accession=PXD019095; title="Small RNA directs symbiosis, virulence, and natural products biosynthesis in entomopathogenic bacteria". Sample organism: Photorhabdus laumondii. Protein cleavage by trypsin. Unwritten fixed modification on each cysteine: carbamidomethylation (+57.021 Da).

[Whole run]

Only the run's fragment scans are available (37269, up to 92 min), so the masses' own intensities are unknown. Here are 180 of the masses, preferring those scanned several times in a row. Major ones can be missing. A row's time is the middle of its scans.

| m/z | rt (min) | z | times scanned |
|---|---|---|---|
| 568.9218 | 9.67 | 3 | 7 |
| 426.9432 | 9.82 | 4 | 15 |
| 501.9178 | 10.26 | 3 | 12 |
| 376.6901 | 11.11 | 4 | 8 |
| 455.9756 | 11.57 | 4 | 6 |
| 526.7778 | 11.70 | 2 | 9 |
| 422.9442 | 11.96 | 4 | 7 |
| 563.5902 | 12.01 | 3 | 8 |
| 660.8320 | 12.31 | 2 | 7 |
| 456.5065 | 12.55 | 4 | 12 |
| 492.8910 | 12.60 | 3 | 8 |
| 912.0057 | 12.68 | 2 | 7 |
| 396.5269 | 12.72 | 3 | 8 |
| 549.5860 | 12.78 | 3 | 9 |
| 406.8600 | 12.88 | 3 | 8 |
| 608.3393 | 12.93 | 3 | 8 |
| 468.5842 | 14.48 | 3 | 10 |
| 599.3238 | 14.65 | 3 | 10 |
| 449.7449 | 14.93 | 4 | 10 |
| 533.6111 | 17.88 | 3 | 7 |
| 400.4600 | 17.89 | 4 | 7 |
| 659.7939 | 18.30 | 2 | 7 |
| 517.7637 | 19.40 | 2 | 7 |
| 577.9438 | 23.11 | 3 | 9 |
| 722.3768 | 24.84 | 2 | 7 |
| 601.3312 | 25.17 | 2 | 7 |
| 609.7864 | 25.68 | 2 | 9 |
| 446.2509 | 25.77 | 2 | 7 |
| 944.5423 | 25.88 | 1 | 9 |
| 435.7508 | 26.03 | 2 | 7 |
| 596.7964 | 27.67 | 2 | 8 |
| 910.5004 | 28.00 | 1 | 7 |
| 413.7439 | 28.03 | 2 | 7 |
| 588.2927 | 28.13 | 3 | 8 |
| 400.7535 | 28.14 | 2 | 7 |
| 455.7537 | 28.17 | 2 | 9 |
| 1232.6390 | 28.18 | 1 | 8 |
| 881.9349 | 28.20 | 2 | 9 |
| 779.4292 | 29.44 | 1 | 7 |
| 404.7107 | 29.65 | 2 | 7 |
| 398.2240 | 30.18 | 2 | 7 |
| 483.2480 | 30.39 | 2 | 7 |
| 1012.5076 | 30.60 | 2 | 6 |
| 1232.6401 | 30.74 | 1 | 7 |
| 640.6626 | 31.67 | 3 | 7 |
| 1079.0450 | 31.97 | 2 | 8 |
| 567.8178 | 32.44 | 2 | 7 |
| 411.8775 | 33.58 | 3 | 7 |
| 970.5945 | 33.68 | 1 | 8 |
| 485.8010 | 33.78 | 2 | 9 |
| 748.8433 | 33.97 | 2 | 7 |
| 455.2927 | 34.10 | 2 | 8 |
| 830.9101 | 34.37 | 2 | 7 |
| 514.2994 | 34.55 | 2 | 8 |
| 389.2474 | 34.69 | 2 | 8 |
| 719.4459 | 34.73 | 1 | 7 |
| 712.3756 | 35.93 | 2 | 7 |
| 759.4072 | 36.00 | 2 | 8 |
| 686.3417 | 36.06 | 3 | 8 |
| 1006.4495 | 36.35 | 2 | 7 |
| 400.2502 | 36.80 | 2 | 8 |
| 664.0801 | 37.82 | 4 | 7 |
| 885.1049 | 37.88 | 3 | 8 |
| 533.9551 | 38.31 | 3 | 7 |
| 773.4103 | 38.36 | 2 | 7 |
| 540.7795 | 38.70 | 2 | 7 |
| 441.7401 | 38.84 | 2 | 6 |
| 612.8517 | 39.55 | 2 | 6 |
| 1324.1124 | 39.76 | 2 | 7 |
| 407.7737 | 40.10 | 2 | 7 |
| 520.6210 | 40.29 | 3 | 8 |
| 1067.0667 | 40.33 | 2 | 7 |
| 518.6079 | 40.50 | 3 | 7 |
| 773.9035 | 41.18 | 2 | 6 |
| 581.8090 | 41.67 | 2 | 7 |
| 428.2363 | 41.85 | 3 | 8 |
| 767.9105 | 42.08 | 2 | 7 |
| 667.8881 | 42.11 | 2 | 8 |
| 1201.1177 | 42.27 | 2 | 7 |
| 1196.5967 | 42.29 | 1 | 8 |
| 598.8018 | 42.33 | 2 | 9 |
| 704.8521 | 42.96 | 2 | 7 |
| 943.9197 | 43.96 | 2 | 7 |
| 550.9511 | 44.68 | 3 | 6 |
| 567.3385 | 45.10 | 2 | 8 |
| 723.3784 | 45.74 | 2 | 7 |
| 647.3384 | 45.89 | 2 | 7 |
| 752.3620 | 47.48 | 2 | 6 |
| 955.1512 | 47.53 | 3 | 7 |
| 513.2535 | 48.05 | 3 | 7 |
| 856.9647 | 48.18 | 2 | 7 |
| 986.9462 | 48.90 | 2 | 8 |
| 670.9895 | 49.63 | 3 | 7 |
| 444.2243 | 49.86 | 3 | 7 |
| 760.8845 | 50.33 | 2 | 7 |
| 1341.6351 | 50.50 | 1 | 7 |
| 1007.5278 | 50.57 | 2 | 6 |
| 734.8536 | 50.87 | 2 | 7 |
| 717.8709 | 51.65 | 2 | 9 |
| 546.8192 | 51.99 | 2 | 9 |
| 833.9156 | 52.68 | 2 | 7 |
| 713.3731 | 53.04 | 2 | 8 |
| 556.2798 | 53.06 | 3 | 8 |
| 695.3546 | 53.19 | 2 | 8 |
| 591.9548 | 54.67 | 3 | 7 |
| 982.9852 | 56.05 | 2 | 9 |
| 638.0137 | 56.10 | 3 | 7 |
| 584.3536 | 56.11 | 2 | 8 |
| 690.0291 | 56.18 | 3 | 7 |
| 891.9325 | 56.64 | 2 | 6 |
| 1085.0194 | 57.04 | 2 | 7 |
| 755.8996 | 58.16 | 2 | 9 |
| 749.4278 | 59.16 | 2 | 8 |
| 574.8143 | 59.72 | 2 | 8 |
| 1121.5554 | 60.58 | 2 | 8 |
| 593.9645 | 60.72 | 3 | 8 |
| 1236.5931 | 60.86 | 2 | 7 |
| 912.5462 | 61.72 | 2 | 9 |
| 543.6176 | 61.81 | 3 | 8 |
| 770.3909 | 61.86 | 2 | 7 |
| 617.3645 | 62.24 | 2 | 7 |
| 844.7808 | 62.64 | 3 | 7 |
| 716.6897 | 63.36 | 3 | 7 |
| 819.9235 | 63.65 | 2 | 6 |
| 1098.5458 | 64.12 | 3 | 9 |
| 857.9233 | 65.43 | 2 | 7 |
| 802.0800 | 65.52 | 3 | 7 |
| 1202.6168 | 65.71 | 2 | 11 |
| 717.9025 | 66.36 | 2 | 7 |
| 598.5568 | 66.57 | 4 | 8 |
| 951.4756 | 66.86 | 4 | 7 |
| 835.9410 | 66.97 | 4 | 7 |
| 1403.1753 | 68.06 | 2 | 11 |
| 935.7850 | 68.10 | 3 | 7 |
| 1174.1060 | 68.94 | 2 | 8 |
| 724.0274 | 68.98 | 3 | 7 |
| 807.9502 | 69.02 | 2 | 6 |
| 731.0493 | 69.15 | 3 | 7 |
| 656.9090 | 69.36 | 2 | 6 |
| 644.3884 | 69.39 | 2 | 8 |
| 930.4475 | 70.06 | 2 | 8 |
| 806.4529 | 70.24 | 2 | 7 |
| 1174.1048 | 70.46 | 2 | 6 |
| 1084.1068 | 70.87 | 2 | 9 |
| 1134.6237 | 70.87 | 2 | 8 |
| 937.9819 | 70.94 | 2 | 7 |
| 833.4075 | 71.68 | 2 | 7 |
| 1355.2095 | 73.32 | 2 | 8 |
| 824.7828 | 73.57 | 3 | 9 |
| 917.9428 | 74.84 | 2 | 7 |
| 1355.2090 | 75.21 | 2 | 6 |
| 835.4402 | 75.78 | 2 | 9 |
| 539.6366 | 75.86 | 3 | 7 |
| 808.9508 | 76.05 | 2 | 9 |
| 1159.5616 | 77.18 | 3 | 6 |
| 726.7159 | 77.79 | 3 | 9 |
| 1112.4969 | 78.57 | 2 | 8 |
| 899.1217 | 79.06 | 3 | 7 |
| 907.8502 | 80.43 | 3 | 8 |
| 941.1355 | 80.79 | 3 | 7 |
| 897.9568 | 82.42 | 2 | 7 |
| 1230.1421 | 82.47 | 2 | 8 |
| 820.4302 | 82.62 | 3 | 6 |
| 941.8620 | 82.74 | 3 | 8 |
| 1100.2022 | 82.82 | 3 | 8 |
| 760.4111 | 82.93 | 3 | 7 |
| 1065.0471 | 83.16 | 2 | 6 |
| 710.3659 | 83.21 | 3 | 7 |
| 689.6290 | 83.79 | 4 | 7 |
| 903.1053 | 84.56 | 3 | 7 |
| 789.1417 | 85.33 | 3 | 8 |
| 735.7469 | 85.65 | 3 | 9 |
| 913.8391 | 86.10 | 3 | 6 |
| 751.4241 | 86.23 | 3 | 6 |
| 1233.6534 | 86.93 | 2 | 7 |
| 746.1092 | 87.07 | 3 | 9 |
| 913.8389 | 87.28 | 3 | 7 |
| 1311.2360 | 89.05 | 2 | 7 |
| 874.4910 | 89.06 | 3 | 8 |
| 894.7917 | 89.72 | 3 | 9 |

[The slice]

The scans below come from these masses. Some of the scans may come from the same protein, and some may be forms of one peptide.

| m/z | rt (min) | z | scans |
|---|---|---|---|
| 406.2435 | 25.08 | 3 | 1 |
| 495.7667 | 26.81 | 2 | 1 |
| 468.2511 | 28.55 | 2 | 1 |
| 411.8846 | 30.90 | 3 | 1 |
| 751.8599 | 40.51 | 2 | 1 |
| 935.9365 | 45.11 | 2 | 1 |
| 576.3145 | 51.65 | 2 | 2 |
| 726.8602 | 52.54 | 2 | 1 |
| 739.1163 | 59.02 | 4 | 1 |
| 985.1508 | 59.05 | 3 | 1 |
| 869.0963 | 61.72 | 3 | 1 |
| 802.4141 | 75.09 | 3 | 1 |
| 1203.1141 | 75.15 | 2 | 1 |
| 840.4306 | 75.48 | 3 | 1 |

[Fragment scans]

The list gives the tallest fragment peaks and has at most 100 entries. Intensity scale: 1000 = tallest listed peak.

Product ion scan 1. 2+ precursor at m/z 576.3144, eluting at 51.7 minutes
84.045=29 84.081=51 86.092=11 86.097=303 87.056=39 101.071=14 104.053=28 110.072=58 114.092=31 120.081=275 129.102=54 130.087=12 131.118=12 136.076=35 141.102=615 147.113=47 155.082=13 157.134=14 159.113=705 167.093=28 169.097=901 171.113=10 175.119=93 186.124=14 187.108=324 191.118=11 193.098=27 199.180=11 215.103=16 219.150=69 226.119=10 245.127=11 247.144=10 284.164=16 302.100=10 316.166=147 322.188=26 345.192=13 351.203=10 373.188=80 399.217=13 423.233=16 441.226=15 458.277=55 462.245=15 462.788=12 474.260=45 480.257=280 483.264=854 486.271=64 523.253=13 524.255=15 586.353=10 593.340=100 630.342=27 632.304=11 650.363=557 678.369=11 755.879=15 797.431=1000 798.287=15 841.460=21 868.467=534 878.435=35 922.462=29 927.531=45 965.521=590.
Sequences that fit:
#1 SVPAFGLGTFR, near certain
From: 2,5-didehydrogluconate reductase DkgB (dkgB, A0A6L9JIJ5)
Explained peaks: 175.119 y1, 322.188 y2, 423.233 y3, 480.257 y4, 593.340 y5, 650.363 y6, 797.431 y7, 399.217 y7++, 868.467 y8, 965.521 y9, 483.264 y9++, 187.108 b2, 284.164 b3, 462.245 y4-H2O, 474.260 y9-H2O++, 169.097 b2-H2O, 159.113 a2, 171.113 int(GL), 316.166 int(PAF), 373.188 int(PAFG), 486.271 int(PAFGL), 86.097 imm(L/I), 120.081 imm(F)

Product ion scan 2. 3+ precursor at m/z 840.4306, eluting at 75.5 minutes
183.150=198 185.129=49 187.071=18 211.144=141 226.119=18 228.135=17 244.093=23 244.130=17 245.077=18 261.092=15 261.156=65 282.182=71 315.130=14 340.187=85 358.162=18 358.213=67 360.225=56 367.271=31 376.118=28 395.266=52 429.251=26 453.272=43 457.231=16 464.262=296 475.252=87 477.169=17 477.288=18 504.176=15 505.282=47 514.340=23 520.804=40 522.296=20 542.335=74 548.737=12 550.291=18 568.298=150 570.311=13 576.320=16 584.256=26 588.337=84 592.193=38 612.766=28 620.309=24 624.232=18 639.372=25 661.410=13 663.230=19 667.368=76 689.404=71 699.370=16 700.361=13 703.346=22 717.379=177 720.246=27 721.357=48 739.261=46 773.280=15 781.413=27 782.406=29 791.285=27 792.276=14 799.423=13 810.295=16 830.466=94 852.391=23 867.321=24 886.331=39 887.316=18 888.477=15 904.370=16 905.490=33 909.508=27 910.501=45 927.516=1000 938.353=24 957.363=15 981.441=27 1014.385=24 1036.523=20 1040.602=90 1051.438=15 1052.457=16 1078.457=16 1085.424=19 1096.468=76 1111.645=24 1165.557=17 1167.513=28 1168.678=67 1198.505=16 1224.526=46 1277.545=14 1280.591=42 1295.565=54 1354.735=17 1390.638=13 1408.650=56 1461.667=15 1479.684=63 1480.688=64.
Sequences that fit: no reliable match
Seems to contain ions of: IAPIFFNTMEDAGALPIELDVNK (3+, m/z 840.11): 185.129 b2, 261.156 y2, 282.182 b3, 360.225 y3, 395.266 b4, 475.252 y4, 542.335 b5, 588.337 y5, 689.404 b6, 717.379 y6, 830.466 y7, 927.516 y8, 1040.602 y9, 1111.645 y10, 1354.735 y13

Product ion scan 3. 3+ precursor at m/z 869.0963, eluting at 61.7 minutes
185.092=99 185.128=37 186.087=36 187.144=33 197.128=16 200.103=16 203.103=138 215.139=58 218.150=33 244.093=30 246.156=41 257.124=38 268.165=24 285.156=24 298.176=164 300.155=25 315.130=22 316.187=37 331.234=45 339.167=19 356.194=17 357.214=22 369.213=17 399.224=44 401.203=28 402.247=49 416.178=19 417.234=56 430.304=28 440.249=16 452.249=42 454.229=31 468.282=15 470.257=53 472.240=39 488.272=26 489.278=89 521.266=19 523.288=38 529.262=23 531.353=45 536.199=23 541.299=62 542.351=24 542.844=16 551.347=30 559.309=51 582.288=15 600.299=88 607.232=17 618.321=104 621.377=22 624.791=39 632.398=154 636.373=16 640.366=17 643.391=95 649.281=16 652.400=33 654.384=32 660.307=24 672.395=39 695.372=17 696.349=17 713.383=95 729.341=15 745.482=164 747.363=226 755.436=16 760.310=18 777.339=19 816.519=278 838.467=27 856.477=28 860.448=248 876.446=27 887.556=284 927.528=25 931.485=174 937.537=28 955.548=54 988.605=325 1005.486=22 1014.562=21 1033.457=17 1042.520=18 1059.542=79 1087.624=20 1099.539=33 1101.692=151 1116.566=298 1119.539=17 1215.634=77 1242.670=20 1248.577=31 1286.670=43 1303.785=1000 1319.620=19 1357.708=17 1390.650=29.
Sequences that fit:
#1 AIDTAQIYENEAAVGQAIEESGVAR, near certain
From: 2,5-didehydrogluconate reductase DkgB (dkgB, A0A6L9JIJ5)
Explained peaks: 246.156 y2, 402.247 y4, 489.278 y5, 618.321 y6, 747.363 y7, 860.448 y8, 931.485 y9, 1059.542 y10, 1116.566 y11, 1215.634 y12, 1286.670 y13, 1357.708 y14, 185.128 b2, 300.155 b3, 401.203 b4, 472.240 b5, 600.299 b6, 713.383 b7, 876.446 b8, 1005.486 b9, 1119.539 b10, 1248.577 b11, 1319.620 b12, 1390.650 b13, 1042.520 y10-NH3, 521.266 y10-H2O++, 1099.539 y11-NH3, 454.229 b5-H2O, 582.288 b6-H2O, 695.372 b7-H2O, 257.124 int(GQA), 285.156 int(VGQ), 315.130 int(NEA), 356.194 int(AVGQ), 416.178 int(DTAQ), 536.199 int(YENE)

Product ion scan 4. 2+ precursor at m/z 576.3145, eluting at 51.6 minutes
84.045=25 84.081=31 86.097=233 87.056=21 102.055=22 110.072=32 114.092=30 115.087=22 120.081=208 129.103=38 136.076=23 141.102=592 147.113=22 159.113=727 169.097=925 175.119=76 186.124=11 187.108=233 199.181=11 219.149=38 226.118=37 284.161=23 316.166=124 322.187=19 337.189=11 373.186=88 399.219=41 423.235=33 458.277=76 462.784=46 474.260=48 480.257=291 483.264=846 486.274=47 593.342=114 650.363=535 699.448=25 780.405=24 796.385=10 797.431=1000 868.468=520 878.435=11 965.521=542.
Same precursor as scan 1 and at about the same time. Recurring here: scan 1's y4, y5, y6, y7, y7++, y8, y9 and y9++.
Sequences that fit:
#1 SVPAFGLGTFR, near certain
From: 2,5-didehydrogluconate reductase DkgB (dkgB, A0A6L9JIJ5)
Explained peaks: 175.119 y1, 322.187 y2, 423.235 y3, 480.257 y4, 593.342 y5, 650.363 y6, 797.431 y7, 399.219 y7++, 868.468 y8, 965.521 y9, 483.264 y9++, 187.108 b2, 284.161 b3, 780.405 y7-NH3, 474.260 y9-H2O++, 169.097 b2-H2O, 337.189 b4-H2O, 159.113 a2, 316.166 int(PAF), 373.186 int(PAFG), 486.274 int(PAFGL), 86.097 imm(L/I), 120.081 imm(F)

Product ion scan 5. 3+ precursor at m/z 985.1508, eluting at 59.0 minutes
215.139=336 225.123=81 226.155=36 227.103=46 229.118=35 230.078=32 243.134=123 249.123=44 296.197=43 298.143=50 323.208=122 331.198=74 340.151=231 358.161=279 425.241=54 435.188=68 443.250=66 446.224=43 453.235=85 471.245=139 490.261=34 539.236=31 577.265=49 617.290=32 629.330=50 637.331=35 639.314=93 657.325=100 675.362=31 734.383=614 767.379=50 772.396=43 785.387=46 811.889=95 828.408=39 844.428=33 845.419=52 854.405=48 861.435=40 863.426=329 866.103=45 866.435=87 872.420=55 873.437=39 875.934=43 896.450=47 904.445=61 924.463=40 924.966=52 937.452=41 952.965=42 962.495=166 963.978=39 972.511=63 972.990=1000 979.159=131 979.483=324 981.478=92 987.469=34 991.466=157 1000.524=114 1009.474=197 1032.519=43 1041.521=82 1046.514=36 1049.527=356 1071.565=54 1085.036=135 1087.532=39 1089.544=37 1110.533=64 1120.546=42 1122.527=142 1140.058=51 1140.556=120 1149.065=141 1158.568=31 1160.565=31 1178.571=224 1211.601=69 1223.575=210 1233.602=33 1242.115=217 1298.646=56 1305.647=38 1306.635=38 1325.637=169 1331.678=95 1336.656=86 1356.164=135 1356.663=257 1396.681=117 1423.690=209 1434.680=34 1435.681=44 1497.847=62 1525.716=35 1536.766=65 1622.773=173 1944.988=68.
Sequences that fit:
#1 EIDLWQSHPPKPEAFESVEPFSIDR, near certain
From: YqcC family protein (GPY51_12850, A0A6L9JPR3)
Explained peaks: 490.261 y4, 637.331 y5, 734.383 y6, 863.426 y7, 962.495 y8, 1049.527 y9, 1178.571 y10, 1325.637 y11, 1396.681 y12, 1525.716 y13, 1622.773 y14, 811.889 y14++, 875.934 y15++, 924.463 y16++, 1944.988 y17, 972.990 y17++, 1041.521 y18++, 1085.036 y19++, 1149.065 y20++, 1242.115 y21++, 1298.646 y22++, 866.103 y22+++, 1356.164 y23++, 904.445 y23+++, 243.134 b2, 358.161 b3, 471.245 b4, 657.325 b5, 785.387 b6, 872.420 b7, 1009.474 b8, 1331.678 b11, 952.965 b16++, 1110.533 b19++, 845.419 y7-H2O, 1160.565 y10-H2O, 963.978 y17-H2O++, 1140.058 y20-H2O++, 1140.556 y20-NH3++, 1233.602 y21-NH3++, 225.123 b2-H2O, 340.151 b3-H2O, 453.235 b4-H2O, 639.314 b5-H2O, 767.379 b6-H2O, 854.405 b7-H2O, 991.466 b8-H2O, 987.469 b17-H2O++, 215.139 a2, 443.250 a4, 629.330 a5, 844.428 a7, 981.478 a8, 979.483 precursor-NH3+++, 226.155 int(PK), 227.103 int(PE), 229.118 int(ID), 298.143 int(PEA), 323.208 int(PPK), 539.236 int(WQSH), 866.435 y22+++ 13C, 873.437 b7 13C, 924.966 y16++ 13C, 1356.663 y23++ 13C
Apparently also in the isolation window: FTGEISLTGQNFVMDPSK (2+, m/z 985.98): 249.123 b2, 331.198 y3, 435.188 b4, 446.224 y4, 577.265 y5, 937.452 y8, 1122.527 y10, 1223.575 y11, 1336.656 y12, 1423.690 y13, 1536.766 y14

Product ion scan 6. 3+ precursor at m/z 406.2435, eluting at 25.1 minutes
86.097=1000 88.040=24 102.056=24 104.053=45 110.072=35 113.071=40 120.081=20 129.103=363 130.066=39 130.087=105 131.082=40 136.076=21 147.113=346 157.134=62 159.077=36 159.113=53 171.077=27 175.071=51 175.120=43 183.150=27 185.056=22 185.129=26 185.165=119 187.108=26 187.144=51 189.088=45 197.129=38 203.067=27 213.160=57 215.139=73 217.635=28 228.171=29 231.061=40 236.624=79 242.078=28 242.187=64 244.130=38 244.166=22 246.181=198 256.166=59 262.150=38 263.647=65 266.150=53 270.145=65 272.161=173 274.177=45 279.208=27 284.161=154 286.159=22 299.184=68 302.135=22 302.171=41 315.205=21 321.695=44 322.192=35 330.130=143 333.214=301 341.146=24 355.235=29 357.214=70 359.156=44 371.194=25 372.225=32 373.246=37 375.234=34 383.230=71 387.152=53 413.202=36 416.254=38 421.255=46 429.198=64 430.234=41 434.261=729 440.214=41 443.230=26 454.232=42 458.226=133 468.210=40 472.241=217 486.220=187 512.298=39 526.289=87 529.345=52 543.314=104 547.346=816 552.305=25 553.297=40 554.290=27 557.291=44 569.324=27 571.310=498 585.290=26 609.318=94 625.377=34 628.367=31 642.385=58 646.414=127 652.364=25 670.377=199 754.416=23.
Sequences that fit:
#1 LKDDVVITSVK, near certain
From: 2,5-didehydrogluconate reductase DkgB (dkgB, A0A6L9JIJ5)
Explained peaks: 147.113 y1, 246.181 y2, 333.214 y3, 434.261 y4, 217.635 y4++, 547.346 y5, 274.177 y5++, 646.414 y6, 373.246 y7++, 242.187 b2, 357.214 b3, 472.241 b4, 236.624 b4++, 571.310 b5, 286.159 b5++, 670.377 b6, 129.103 y1-H2O, 130.087 y1-NH3, 228.171 y2-H2O, 315.205 y3-H2O, 416.254 y4-H2O, 543.314 y10-H2O++, 454.232 b4-H2O, 553.297 b5-H2O, 652.364 b6-H2O, 383.230 b7-H2O++, 642.385 a6, 159.113 int(SV-CO), 171.077 int(TS-H2O), 185.165 int(VI-CO), 187.108 int(SV), 187.144 int(IT-CO), 189.088 int(TS), 197.129 int(IT-H2O), 203.067 int(DD-CO), 213.160 int(VI), 215.139 int(IT), 231.061 int(DD), 244.130 int(KD), 284.161 int(ITS-H2O), 302.171 int(ITS), 330.130 int(DDV), 359.156 int(KDD), 429.198 int(DDVV), 458.226 int(KDDV), 86.097 imm(L/I), 88.040 imm(D)

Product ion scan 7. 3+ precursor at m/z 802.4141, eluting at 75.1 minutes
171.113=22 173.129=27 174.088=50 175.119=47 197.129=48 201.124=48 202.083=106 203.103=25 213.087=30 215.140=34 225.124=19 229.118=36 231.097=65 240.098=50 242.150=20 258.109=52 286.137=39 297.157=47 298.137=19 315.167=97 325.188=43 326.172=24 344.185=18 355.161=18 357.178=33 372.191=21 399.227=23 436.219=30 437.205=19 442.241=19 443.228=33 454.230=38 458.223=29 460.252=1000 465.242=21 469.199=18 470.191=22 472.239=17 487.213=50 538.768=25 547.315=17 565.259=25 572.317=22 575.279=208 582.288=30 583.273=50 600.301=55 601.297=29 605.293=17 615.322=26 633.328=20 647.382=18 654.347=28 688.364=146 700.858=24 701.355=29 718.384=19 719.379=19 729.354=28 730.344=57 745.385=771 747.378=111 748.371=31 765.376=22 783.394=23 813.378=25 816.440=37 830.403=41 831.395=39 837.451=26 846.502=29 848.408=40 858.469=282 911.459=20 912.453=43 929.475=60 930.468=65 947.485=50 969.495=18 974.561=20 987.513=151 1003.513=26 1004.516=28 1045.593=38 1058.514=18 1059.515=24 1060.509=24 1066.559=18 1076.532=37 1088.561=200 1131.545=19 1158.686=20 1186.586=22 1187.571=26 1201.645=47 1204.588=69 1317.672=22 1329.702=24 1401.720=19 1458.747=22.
Sequences that fit:
#1 NSLGDLFTVEQLTELGIDPSTR, near certain
From: Ribosomal RNA small subunit methyltransferase A (rsmA, Q7N8V7)
Explained peaks: 175.119 y1, 460.252 y4, 575.279 y5, 688.364 y6, 745.385 y7, 858.469 y8, 987.513 y9, 1088.561 y10, 1201.645 y11, 1329.702 y12, 1458.747 y13, 202.083 b2, 315.167 b3, 372.191 b4, 487.213 b5, 600.301 b6, 848.408 b8, 947.485 b9, 1076.532 b10, 1204.588 b11, 1317.672 b12, 442.241 y4-H2O, 443.228 y4-NH3, 969.495 y9-H2O, 297.157 b3-H2O, 298.137 b3-NH3, 355.161 b4-NH3, 470.191 b5-NH3, 582.288 b6-H2O, 583.273 b6-NH3, 729.354 b7-H2O, 730.344 b7-NH3, 830.403 b8-H2O, 831.395 b8-NH3, 929.475 b9-H2O, 930.468 b9-NH3, 1058.514 b10-H2O, 1186.586 b11-H2O, 1187.571 b11-NH3, 174.088 a2, 171.113 int(LG), 173.129 int(SL-CO), 197.129 int(LT-H2O), 201.124 int(SL), 203.103 int(TE-CO), 213.087 int(DP), 215.140 int(LT), 229.118 int(DL), 231.097 int(TE), 240.098 int(EQ-H2O), 242.150 int(QL), 258.109 int(EQ), 286.137 int(LGD), 326.172 int(IDP), 344.185 int(LTE), 357.178 int(VEQ), 399.227 int(LGDL), 458.223 int(TVEQ), 472.239 int(EQLT), 601.297 b6 13C

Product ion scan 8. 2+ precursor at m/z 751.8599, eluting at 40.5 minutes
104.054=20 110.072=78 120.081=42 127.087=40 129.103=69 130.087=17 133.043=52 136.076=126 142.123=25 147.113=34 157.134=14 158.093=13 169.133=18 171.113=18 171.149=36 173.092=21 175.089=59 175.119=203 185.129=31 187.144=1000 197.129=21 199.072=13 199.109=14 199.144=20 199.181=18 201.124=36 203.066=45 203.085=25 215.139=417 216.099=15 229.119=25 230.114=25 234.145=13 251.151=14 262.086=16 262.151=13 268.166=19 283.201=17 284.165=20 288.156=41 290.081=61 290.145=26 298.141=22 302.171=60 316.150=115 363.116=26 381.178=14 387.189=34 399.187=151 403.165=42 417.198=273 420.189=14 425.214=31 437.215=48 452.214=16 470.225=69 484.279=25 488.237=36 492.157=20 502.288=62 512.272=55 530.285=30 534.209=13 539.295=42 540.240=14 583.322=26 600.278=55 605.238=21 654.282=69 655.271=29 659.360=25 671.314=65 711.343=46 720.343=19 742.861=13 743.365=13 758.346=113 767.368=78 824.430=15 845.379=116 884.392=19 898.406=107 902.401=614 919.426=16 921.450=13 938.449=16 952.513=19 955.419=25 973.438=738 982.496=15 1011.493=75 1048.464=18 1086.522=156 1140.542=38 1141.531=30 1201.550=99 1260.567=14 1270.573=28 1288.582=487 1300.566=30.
Sequences that fit:
#1 TISDIAGSSAYFDR, near certain
From: Nicotinamide-nucleotide amidase (pncC, A0A6L9JLF4)
Explained peaks: 175.119 y1, 290.145 y2, 437.215 y3, 600.278 y4, 671.314 y5, 758.346 y6, 845.379 y7, 902.401 y8, 973.438 y9, 1086.522 y10, 1201.550 y11, 1288.582 y12, 215.139 b2, 302.171 b3, 417.198 b4, 530.285 b5, 158.093 y1-NH3, 420.189 y3-NH3, 654.282 y5-NH3, 884.392 y8-H2O, 955.419 y9-H2O, 1270.573 y12-H2O, 197.129 b2-H2O, 399.187 b4-H2O, 512.272 b5-H2O, 187.144 a2, 502.288 a5, 742.861 precursor-H2O++, 157.134 int(IA-CO), 185.129 int(IA), 201.124 int(IS), 203.066 int(SD), 216.099 int(AGS), 229.119 int(DI), 298.141 int(ISD-H2O), 316.150 int(ISD), 387.189 int(SDIA), 120.081 imm(F), 136.076 imm(Y), 743.365 precursor-H2O++ 13C

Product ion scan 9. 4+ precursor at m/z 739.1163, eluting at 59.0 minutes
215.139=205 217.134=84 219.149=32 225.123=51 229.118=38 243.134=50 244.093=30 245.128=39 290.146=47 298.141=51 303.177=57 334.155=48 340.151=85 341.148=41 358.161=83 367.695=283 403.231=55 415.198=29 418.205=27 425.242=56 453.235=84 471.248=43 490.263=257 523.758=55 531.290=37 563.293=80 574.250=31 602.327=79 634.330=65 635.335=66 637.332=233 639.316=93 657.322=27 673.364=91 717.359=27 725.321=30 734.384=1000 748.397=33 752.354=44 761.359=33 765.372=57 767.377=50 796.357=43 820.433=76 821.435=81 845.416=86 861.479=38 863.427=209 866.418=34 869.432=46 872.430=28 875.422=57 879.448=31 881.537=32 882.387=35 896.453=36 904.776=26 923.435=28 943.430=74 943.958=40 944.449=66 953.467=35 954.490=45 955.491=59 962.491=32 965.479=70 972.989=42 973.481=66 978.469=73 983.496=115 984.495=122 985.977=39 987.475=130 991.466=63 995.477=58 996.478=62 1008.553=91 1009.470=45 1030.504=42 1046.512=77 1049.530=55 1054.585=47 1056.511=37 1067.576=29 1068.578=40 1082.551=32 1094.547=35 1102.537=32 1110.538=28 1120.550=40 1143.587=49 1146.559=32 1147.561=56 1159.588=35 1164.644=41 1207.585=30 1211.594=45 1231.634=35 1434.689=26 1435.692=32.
The same neutral mass as scan 5, in a different charge state and at about the same time. The peaks in common include scan 5's b19++, y4, y5, y6, y7, y8, y9 and y17++.
Sequences that fit:
#1 EIDLWQSHPPKPEAFESVEPFSIDR, near certain
From: YqcC family protein (GPY51_12850, A0A6L9JPR3)
Explained peaks: 290.146 y2, 403.231 y3, 490.263 y4, 637.332 y5, 734.384 y6, 367.695 y6++, 863.427 y7, 962.491 y8, 1049.530 y9, 972.989 y17++, 243.134 b2, 358.161 b3, 471.248 b4, 657.322 b5, 1009.470 b8, 996.478 b17++, 1110.538 b19++, 717.359 y6-NH3, 845.416 y7-H2O, 225.123 b2-H2O, 340.151 b3-H2O, 453.235 b4-H2O, 639.316 b5-H2O, 767.377 b6-H2O, 991.466 b8-H2O, 943.958 b16-H2O++, 987.475 b17-H2O++, 215.139 a2, 217.134 int(PF-CO), 229.118 int(ID), 245.128 int(PF), 298.141 int(PEA), 415.198 int(DLW), 574.250 int(PEAFE), 341.148 b3-H2O 13C, 944.449 b16-H2O++ 13C, 973.481 y17++ 13C

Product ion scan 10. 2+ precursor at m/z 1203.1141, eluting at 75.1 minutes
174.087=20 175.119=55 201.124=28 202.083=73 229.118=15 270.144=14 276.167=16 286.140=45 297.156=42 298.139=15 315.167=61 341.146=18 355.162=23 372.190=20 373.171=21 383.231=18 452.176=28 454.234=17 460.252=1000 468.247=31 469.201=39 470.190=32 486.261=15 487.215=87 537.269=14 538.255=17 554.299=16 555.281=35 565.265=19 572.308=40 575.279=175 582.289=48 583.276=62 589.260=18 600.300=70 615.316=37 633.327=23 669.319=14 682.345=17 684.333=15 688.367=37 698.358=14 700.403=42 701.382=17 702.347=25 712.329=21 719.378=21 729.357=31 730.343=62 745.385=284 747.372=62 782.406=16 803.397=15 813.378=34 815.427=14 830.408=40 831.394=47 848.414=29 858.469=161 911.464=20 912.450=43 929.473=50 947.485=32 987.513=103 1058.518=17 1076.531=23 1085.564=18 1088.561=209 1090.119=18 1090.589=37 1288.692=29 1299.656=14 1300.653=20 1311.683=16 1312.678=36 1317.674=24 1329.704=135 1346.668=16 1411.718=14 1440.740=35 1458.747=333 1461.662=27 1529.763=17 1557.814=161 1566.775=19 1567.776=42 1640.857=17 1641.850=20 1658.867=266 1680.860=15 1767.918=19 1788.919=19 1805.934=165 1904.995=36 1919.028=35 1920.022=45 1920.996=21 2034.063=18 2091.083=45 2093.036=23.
The same neutral mass as scan 7, at another charge and at about the same time. Shared peaks include scan 7's y5, y6, y7, y8, y9, y10, y12 and y13.
Sequences that fit:
#1 NSLGDLFTVEQLTELGIDPSTR, near certain
From: Ribosomal RNA small subunit methyltransferase A (rsmA, Q7N8V7)
Explained peaks: 175.119 y1, 276.167 y2, 460.252 y4, 575.279 y5, 688.367 y6, 745.385 y7, 858.469 y8, 987.513 y9, 1088.561 y10, 1329.704 y12, 1458.747 y13, 1557.814 y14, 1658.867 y15, 1805.934 y16, 1919.028 y17, 2091.083 y19, 202.083 b2, 315.167 b3, 372.190 b4, 487.215 b5, 600.300 b6, 747.372 b7, 848.414 b8, 947.485 b9, 1076.531 b10, 1317.674 b12, 1311.683 y12-H2O, 1312.678 y12-NH3, 1440.740 y13-H2O, 1640.857 y15-H2O, 1641.850 y15-NH3, 1788.919 y16-NH3, 297.156 b3-H2O, 298.139 b3-NH3, 355.162 b4-NH3, 469.201 b5-H2O, 470.190 b5-NH3, 582.289 b6-H2O, 583.276 b6-NH3, 729.357 b7-H2O, 730.343 b7-NH3, 830.408 b8-H2O, 831.394 b8-NH3, 929.473 b9-H2O, 1058.518 b10-H2O, 1299.656 b12-H2O, 1300.653 b12-NH3, 1529.763 b14-H2O, 174.087 a2, 572.308 a6, 719.378 a7, 201.124 int(SL), 229.118 int(DL), 286.140 int(LGD), 373.171 int(SLGD), 1920.022 y17 13C, 1920.996 y17 13C2
Apparently also in the isolation window: GVSVEVEQVEAGNLPQDLIDLNPYQTVPTLVDR (3+, m/z 1203.29): 700.403 y6, 1288.692 y11, 1411.718 b14, 2093.036 b20

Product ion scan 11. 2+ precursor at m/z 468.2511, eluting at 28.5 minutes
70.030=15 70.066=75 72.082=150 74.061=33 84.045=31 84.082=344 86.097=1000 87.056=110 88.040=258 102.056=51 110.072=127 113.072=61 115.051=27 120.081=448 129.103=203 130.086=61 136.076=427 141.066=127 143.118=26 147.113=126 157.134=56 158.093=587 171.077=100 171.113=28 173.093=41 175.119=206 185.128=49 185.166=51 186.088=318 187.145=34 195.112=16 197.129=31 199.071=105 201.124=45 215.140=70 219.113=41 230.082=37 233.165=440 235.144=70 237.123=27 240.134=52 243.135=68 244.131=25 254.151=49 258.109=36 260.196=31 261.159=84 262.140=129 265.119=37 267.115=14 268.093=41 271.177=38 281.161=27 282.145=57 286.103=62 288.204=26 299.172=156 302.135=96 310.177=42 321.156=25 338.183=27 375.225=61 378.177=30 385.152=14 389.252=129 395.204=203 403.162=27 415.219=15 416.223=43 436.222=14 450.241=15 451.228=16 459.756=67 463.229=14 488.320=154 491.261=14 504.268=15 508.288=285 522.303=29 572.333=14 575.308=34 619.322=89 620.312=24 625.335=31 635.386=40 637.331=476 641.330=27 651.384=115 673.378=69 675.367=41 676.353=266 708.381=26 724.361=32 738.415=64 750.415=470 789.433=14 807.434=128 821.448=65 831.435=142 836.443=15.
Sequences that fit:
#1 NALELGYR, near certain
From: 2,5-didehydrogluconate reductase DkgB (dkgB, A0A6L9JIJ5)
Explained peaks: 175.119 y1, 338.183 y2, 395.204 y3, 508.288 y4, 637.331 y5, 750.415 y6, 821.448 y7, 186.088 b2, 299.172 b3, 321.156 y2-NH3, 378.177 y3-NH3, 491.261 y4-NH3, 619.322 y5-H2O, 281.161 b3-H2O, 282.145 b3-NH3, 87.056 a1, 158.093 a2, 271.177 a3, 143.118 int(LG-CO), 157.134 int(AL-CO), 171.113 int(LG), 185.128 int(AL), 215.140 int(LE-CO), 243.135 int(LE), 84.045 imm(E-H2O), 86.097 imm(L/I), 102.056 imm(E), 136.076 imm(Y)

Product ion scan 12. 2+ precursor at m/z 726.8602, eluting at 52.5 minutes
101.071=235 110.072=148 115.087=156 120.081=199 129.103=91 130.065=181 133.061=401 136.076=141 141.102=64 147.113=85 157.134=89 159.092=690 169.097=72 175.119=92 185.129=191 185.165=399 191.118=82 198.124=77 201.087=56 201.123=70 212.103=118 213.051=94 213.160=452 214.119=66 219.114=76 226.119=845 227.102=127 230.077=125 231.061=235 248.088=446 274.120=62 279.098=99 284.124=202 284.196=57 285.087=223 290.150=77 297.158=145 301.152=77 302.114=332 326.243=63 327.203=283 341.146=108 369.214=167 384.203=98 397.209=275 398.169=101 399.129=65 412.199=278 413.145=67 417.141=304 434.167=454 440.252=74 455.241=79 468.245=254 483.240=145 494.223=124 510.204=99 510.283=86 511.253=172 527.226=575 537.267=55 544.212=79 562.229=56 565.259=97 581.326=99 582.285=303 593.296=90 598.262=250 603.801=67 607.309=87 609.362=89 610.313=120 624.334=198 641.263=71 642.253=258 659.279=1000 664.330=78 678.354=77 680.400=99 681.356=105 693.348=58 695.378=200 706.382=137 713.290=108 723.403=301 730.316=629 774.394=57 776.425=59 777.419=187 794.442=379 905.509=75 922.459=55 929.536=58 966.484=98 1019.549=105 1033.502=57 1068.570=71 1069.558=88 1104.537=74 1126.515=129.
Sequences that fit:
#1 LVNPEGLAPQWDN, near certain
From: 2,5-didehydrogluconate reductase DkgB (dkgB, A0A6L9JIJ5)
Explained peaks: 133.061 y1, 248.088 y2, 434.167 y3, 562.229 y4, 659.279 y5, 730.316 y6, 1126.515 y10, 213.160 b2, 327.203 b3, 723.403 b7, 794.442 b8, 1019.549 b10, 230.077 y2-H2O, 231.061 y2-NH3, 417.141 y3-NH3, 544.212 y4-H2O, 641.263 y5-H2O, 642.253 y5-NH3, 713.290 y6-NH3, 593.296 b6-NH3, 706.382 b7-NH3, 776.425 b8-H2O, 777.419 b8-NH3, 185.165 a2, 141.102 int(AP-CO), 157.134 int(LA-CO), 169.097 int(AP), 185.129 int(LA), 198.124 int(PQ-CO), 212.103 int(NP), 214.119 int(VN), 226.119 int(PQ), 227.102 int(PE), 274.120 int(WD-CO), 284.124 int(PEG), 297.158 int(APQ), 302.114 int(WD), 341.146 int(NPE), 397.209 int(PEGL), 398.169 int(NPEG), 412.199 int(PQW), 468.245 int(PEGLA), 483.240 int(APQW), 527.226 int(PQWD), 101.071 imm(Q), 159.092 imm(W)

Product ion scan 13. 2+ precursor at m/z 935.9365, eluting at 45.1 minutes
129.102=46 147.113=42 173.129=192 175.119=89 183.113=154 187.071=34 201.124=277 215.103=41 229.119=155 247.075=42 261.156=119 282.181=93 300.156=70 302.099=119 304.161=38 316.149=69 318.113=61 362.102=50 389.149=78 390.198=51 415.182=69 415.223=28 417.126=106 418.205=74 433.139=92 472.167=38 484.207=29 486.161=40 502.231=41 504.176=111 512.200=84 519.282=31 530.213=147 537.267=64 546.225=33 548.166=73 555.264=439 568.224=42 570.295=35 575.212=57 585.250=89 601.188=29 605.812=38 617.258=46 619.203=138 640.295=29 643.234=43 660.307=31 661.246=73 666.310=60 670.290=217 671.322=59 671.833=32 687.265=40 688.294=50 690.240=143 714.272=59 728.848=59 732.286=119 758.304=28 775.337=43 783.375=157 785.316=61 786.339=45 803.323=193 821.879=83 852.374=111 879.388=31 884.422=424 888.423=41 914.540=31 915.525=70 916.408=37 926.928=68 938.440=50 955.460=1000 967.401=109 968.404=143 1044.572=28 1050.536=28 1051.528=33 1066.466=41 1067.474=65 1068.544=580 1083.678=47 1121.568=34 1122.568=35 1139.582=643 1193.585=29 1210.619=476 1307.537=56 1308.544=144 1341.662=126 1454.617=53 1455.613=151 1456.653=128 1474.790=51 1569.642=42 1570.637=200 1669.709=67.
Sequences that fit:
#1 LDADDMAAIATLDHNER, near certain
From: 2,5-didehydrogluconate reductase DkgB (dkgB, A0A6L9JIJ5)
Explained peaks: 175.119 y1, 304.161 y2, 418.205 y3, 555.264 y4, 670.290 y5, 783.375 y6, 884.422 y7, 955.460 y8, 1068.544 y9, 1139.582 y10, 570.295 y10++, 1210.619 y11, 605.812 y11++, 1341.662 y12, 728.848 y13++, 821.879 y15++, 879.388 y16++, 229.119 b2, 300.156 b3, 415.182 b4, 530.213 b5, 661.246 b6, 732.286 b7, 803.323 b8, 916.408 b9, 938.440 y8-NH3, 1050.536 y9-H2O, 1121.568 y10-H2O, 1193.585 y11-NH3, 512.200 b5-H2O, 643.234 b6-H2O, 714.272 b7-H2O, 785.316 b8-H2O, 201.124 a2, 775.337 a8, 888.423 a9, 926.928 precursor-H2O++, 187.071 int(DA), 247.075 int(DM), 302.099 int(DAD), 318.113 int(DMA), 362.102 int(DDM), 389.149 int(DMAA), 417.126 int(DADD), 433.139 int(ADDM), 1051.528 y9-H2O 13C, 1122.568 y10-H2O 13C

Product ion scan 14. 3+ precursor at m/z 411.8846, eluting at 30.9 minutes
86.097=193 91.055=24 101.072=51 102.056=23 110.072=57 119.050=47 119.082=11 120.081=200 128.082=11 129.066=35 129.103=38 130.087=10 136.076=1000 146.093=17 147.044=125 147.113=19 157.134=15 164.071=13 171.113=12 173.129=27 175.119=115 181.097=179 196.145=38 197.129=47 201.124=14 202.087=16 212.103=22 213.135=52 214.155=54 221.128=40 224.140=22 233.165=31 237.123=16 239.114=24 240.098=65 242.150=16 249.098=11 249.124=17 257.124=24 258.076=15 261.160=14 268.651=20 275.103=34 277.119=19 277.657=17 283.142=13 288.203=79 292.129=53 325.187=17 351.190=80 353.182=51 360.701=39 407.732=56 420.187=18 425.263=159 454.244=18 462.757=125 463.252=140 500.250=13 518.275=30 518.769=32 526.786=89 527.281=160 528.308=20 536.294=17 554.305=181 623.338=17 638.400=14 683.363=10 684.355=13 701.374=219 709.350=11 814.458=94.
Sequences that fit:
#1 YQQLFEHLR, near certain
From: YqcC family protein (GPY51_12850, A0A6L9JPR3)
Explained peaks: 175.119 y1, 288.203 y2, 425.263 y3, 213.135 y3++, 554.305 y4, 277.657 y4++, 701.374 y5, 351.190 y5++, 814.458 y6, 407.732 y6++, 292.129 b2, 420.187 b3, 536.294 y4-H2O, 268.651 y4-H2O++, 683.363 y5-H2O, 462.757 y7-H2O++, 463.252 y7-NH3++, 526.786 y8-H2O++, 527.281 y8-NH3++, 275.103 b2-NH3, 214.155 int(QL-CO), 233.165 int(LF-CO), 242.150 int(QL), 249.124 int(FE-CO), 257.124 int(QQ), 261.160 int(LF), 277.119 int(FE), 86.097 imm(L/I), 101.072 imm(Q), 102.056 imm(E), 110.072 imm(H), 120.081 imm(F), 136.076 imm(Y)

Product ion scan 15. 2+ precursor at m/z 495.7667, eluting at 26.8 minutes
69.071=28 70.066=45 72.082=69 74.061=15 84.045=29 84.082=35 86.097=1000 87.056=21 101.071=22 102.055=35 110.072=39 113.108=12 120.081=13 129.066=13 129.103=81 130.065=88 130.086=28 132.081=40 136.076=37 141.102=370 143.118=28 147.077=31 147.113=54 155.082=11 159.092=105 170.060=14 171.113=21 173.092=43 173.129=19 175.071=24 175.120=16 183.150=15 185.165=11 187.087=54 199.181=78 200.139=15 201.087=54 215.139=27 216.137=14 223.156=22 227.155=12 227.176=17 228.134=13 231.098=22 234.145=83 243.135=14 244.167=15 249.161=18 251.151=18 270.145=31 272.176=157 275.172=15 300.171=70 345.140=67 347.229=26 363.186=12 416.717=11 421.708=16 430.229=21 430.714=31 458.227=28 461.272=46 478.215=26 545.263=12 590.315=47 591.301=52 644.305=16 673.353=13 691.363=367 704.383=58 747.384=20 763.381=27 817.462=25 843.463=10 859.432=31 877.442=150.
Sequences that fit:
#1 IWTENLSK, near certain
From: 2,5-didehydrogluconate reductase DkgB (dkgB, A0A6L9JIJ5)
Explained peaks: 147.113 y1, 234.145 y2, 347.229 y3, 461.272 y4, 590.315 y5, 691.363 y6, 877.442 y7, 300.171 b2, 644.305 b5, 129.103 y1-H2O, 130.086 y1-NH3, 216.137 y2-H2O, 673.353 y6-H2O, 859.432 y7-H2O, 430.714 y7-NH3++, 272.176 a2, 200.139 int(NL-CO), 228.134 int(NL), 231.098 int(TE), 345.140 int(TEN), 458.227 int(TENL), 74.061 imm(T), 84.045 imm(E-H2O), 84.082 imm(K-NH3), 86.097 imm(L/I), 87.056 imm(N), 102.055 imm(E), 159.092 imm(W)

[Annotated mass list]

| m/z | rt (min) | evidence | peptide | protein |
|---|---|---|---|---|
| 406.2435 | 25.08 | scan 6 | LKDDVVITSVK | dkgB |
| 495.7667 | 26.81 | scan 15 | IWTENLSK | dkgB |
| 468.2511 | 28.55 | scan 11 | NALELGYR | dkgB |
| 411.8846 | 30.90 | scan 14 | YQQLFEHLR | YqcC family protein (A0A6L9JPR3) |
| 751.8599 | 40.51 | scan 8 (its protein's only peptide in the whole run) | TISDIAGSSAYFDR | pncC (rests on one peptide) |
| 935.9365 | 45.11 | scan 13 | LDADDMAAIATLDHNER | dkgB |
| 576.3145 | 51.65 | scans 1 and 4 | SVPAFGLGTFR | dkgB |
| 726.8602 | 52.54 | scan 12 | LVNPEGLAPQWDN | dkgB |
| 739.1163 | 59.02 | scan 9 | EIDLWQSHPPKPEAFESVEPFSIDR | YqcC family protein (A0A6L9JPR3) |
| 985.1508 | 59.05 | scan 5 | EIDLWQSHPPKPEAFESVEPFSIDR | YqcC family protein (A0A6L9JPR3) |
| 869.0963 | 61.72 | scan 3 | AIDTAQIYENEAAVGQAIEESGVAR | dkgB |
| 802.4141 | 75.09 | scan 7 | NSLGDLFTVEQLTELGIDPSTR | rsmA |
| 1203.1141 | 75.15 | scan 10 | NSLGDLFTVEQLTELGIDPSTR | rsmA |
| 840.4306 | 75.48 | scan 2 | no label | - |

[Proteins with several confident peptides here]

- Scans 1, 3, 4, 6, 11, 12, 13 and 15: 7 peptides of 2,5-didehydrogluconate reductase DkgB (dkgB, A0A6L9JIJ5). These scans cover residues 2-56, 65-72 and 239-268 of its 268 residues.
- Scans 5, 9 and 14: 2 peptides of YqcC family protein (GPY51_12850, A0A6L9JPR3). These scans cover residues 20-44 and 91-99 of its 110 residues.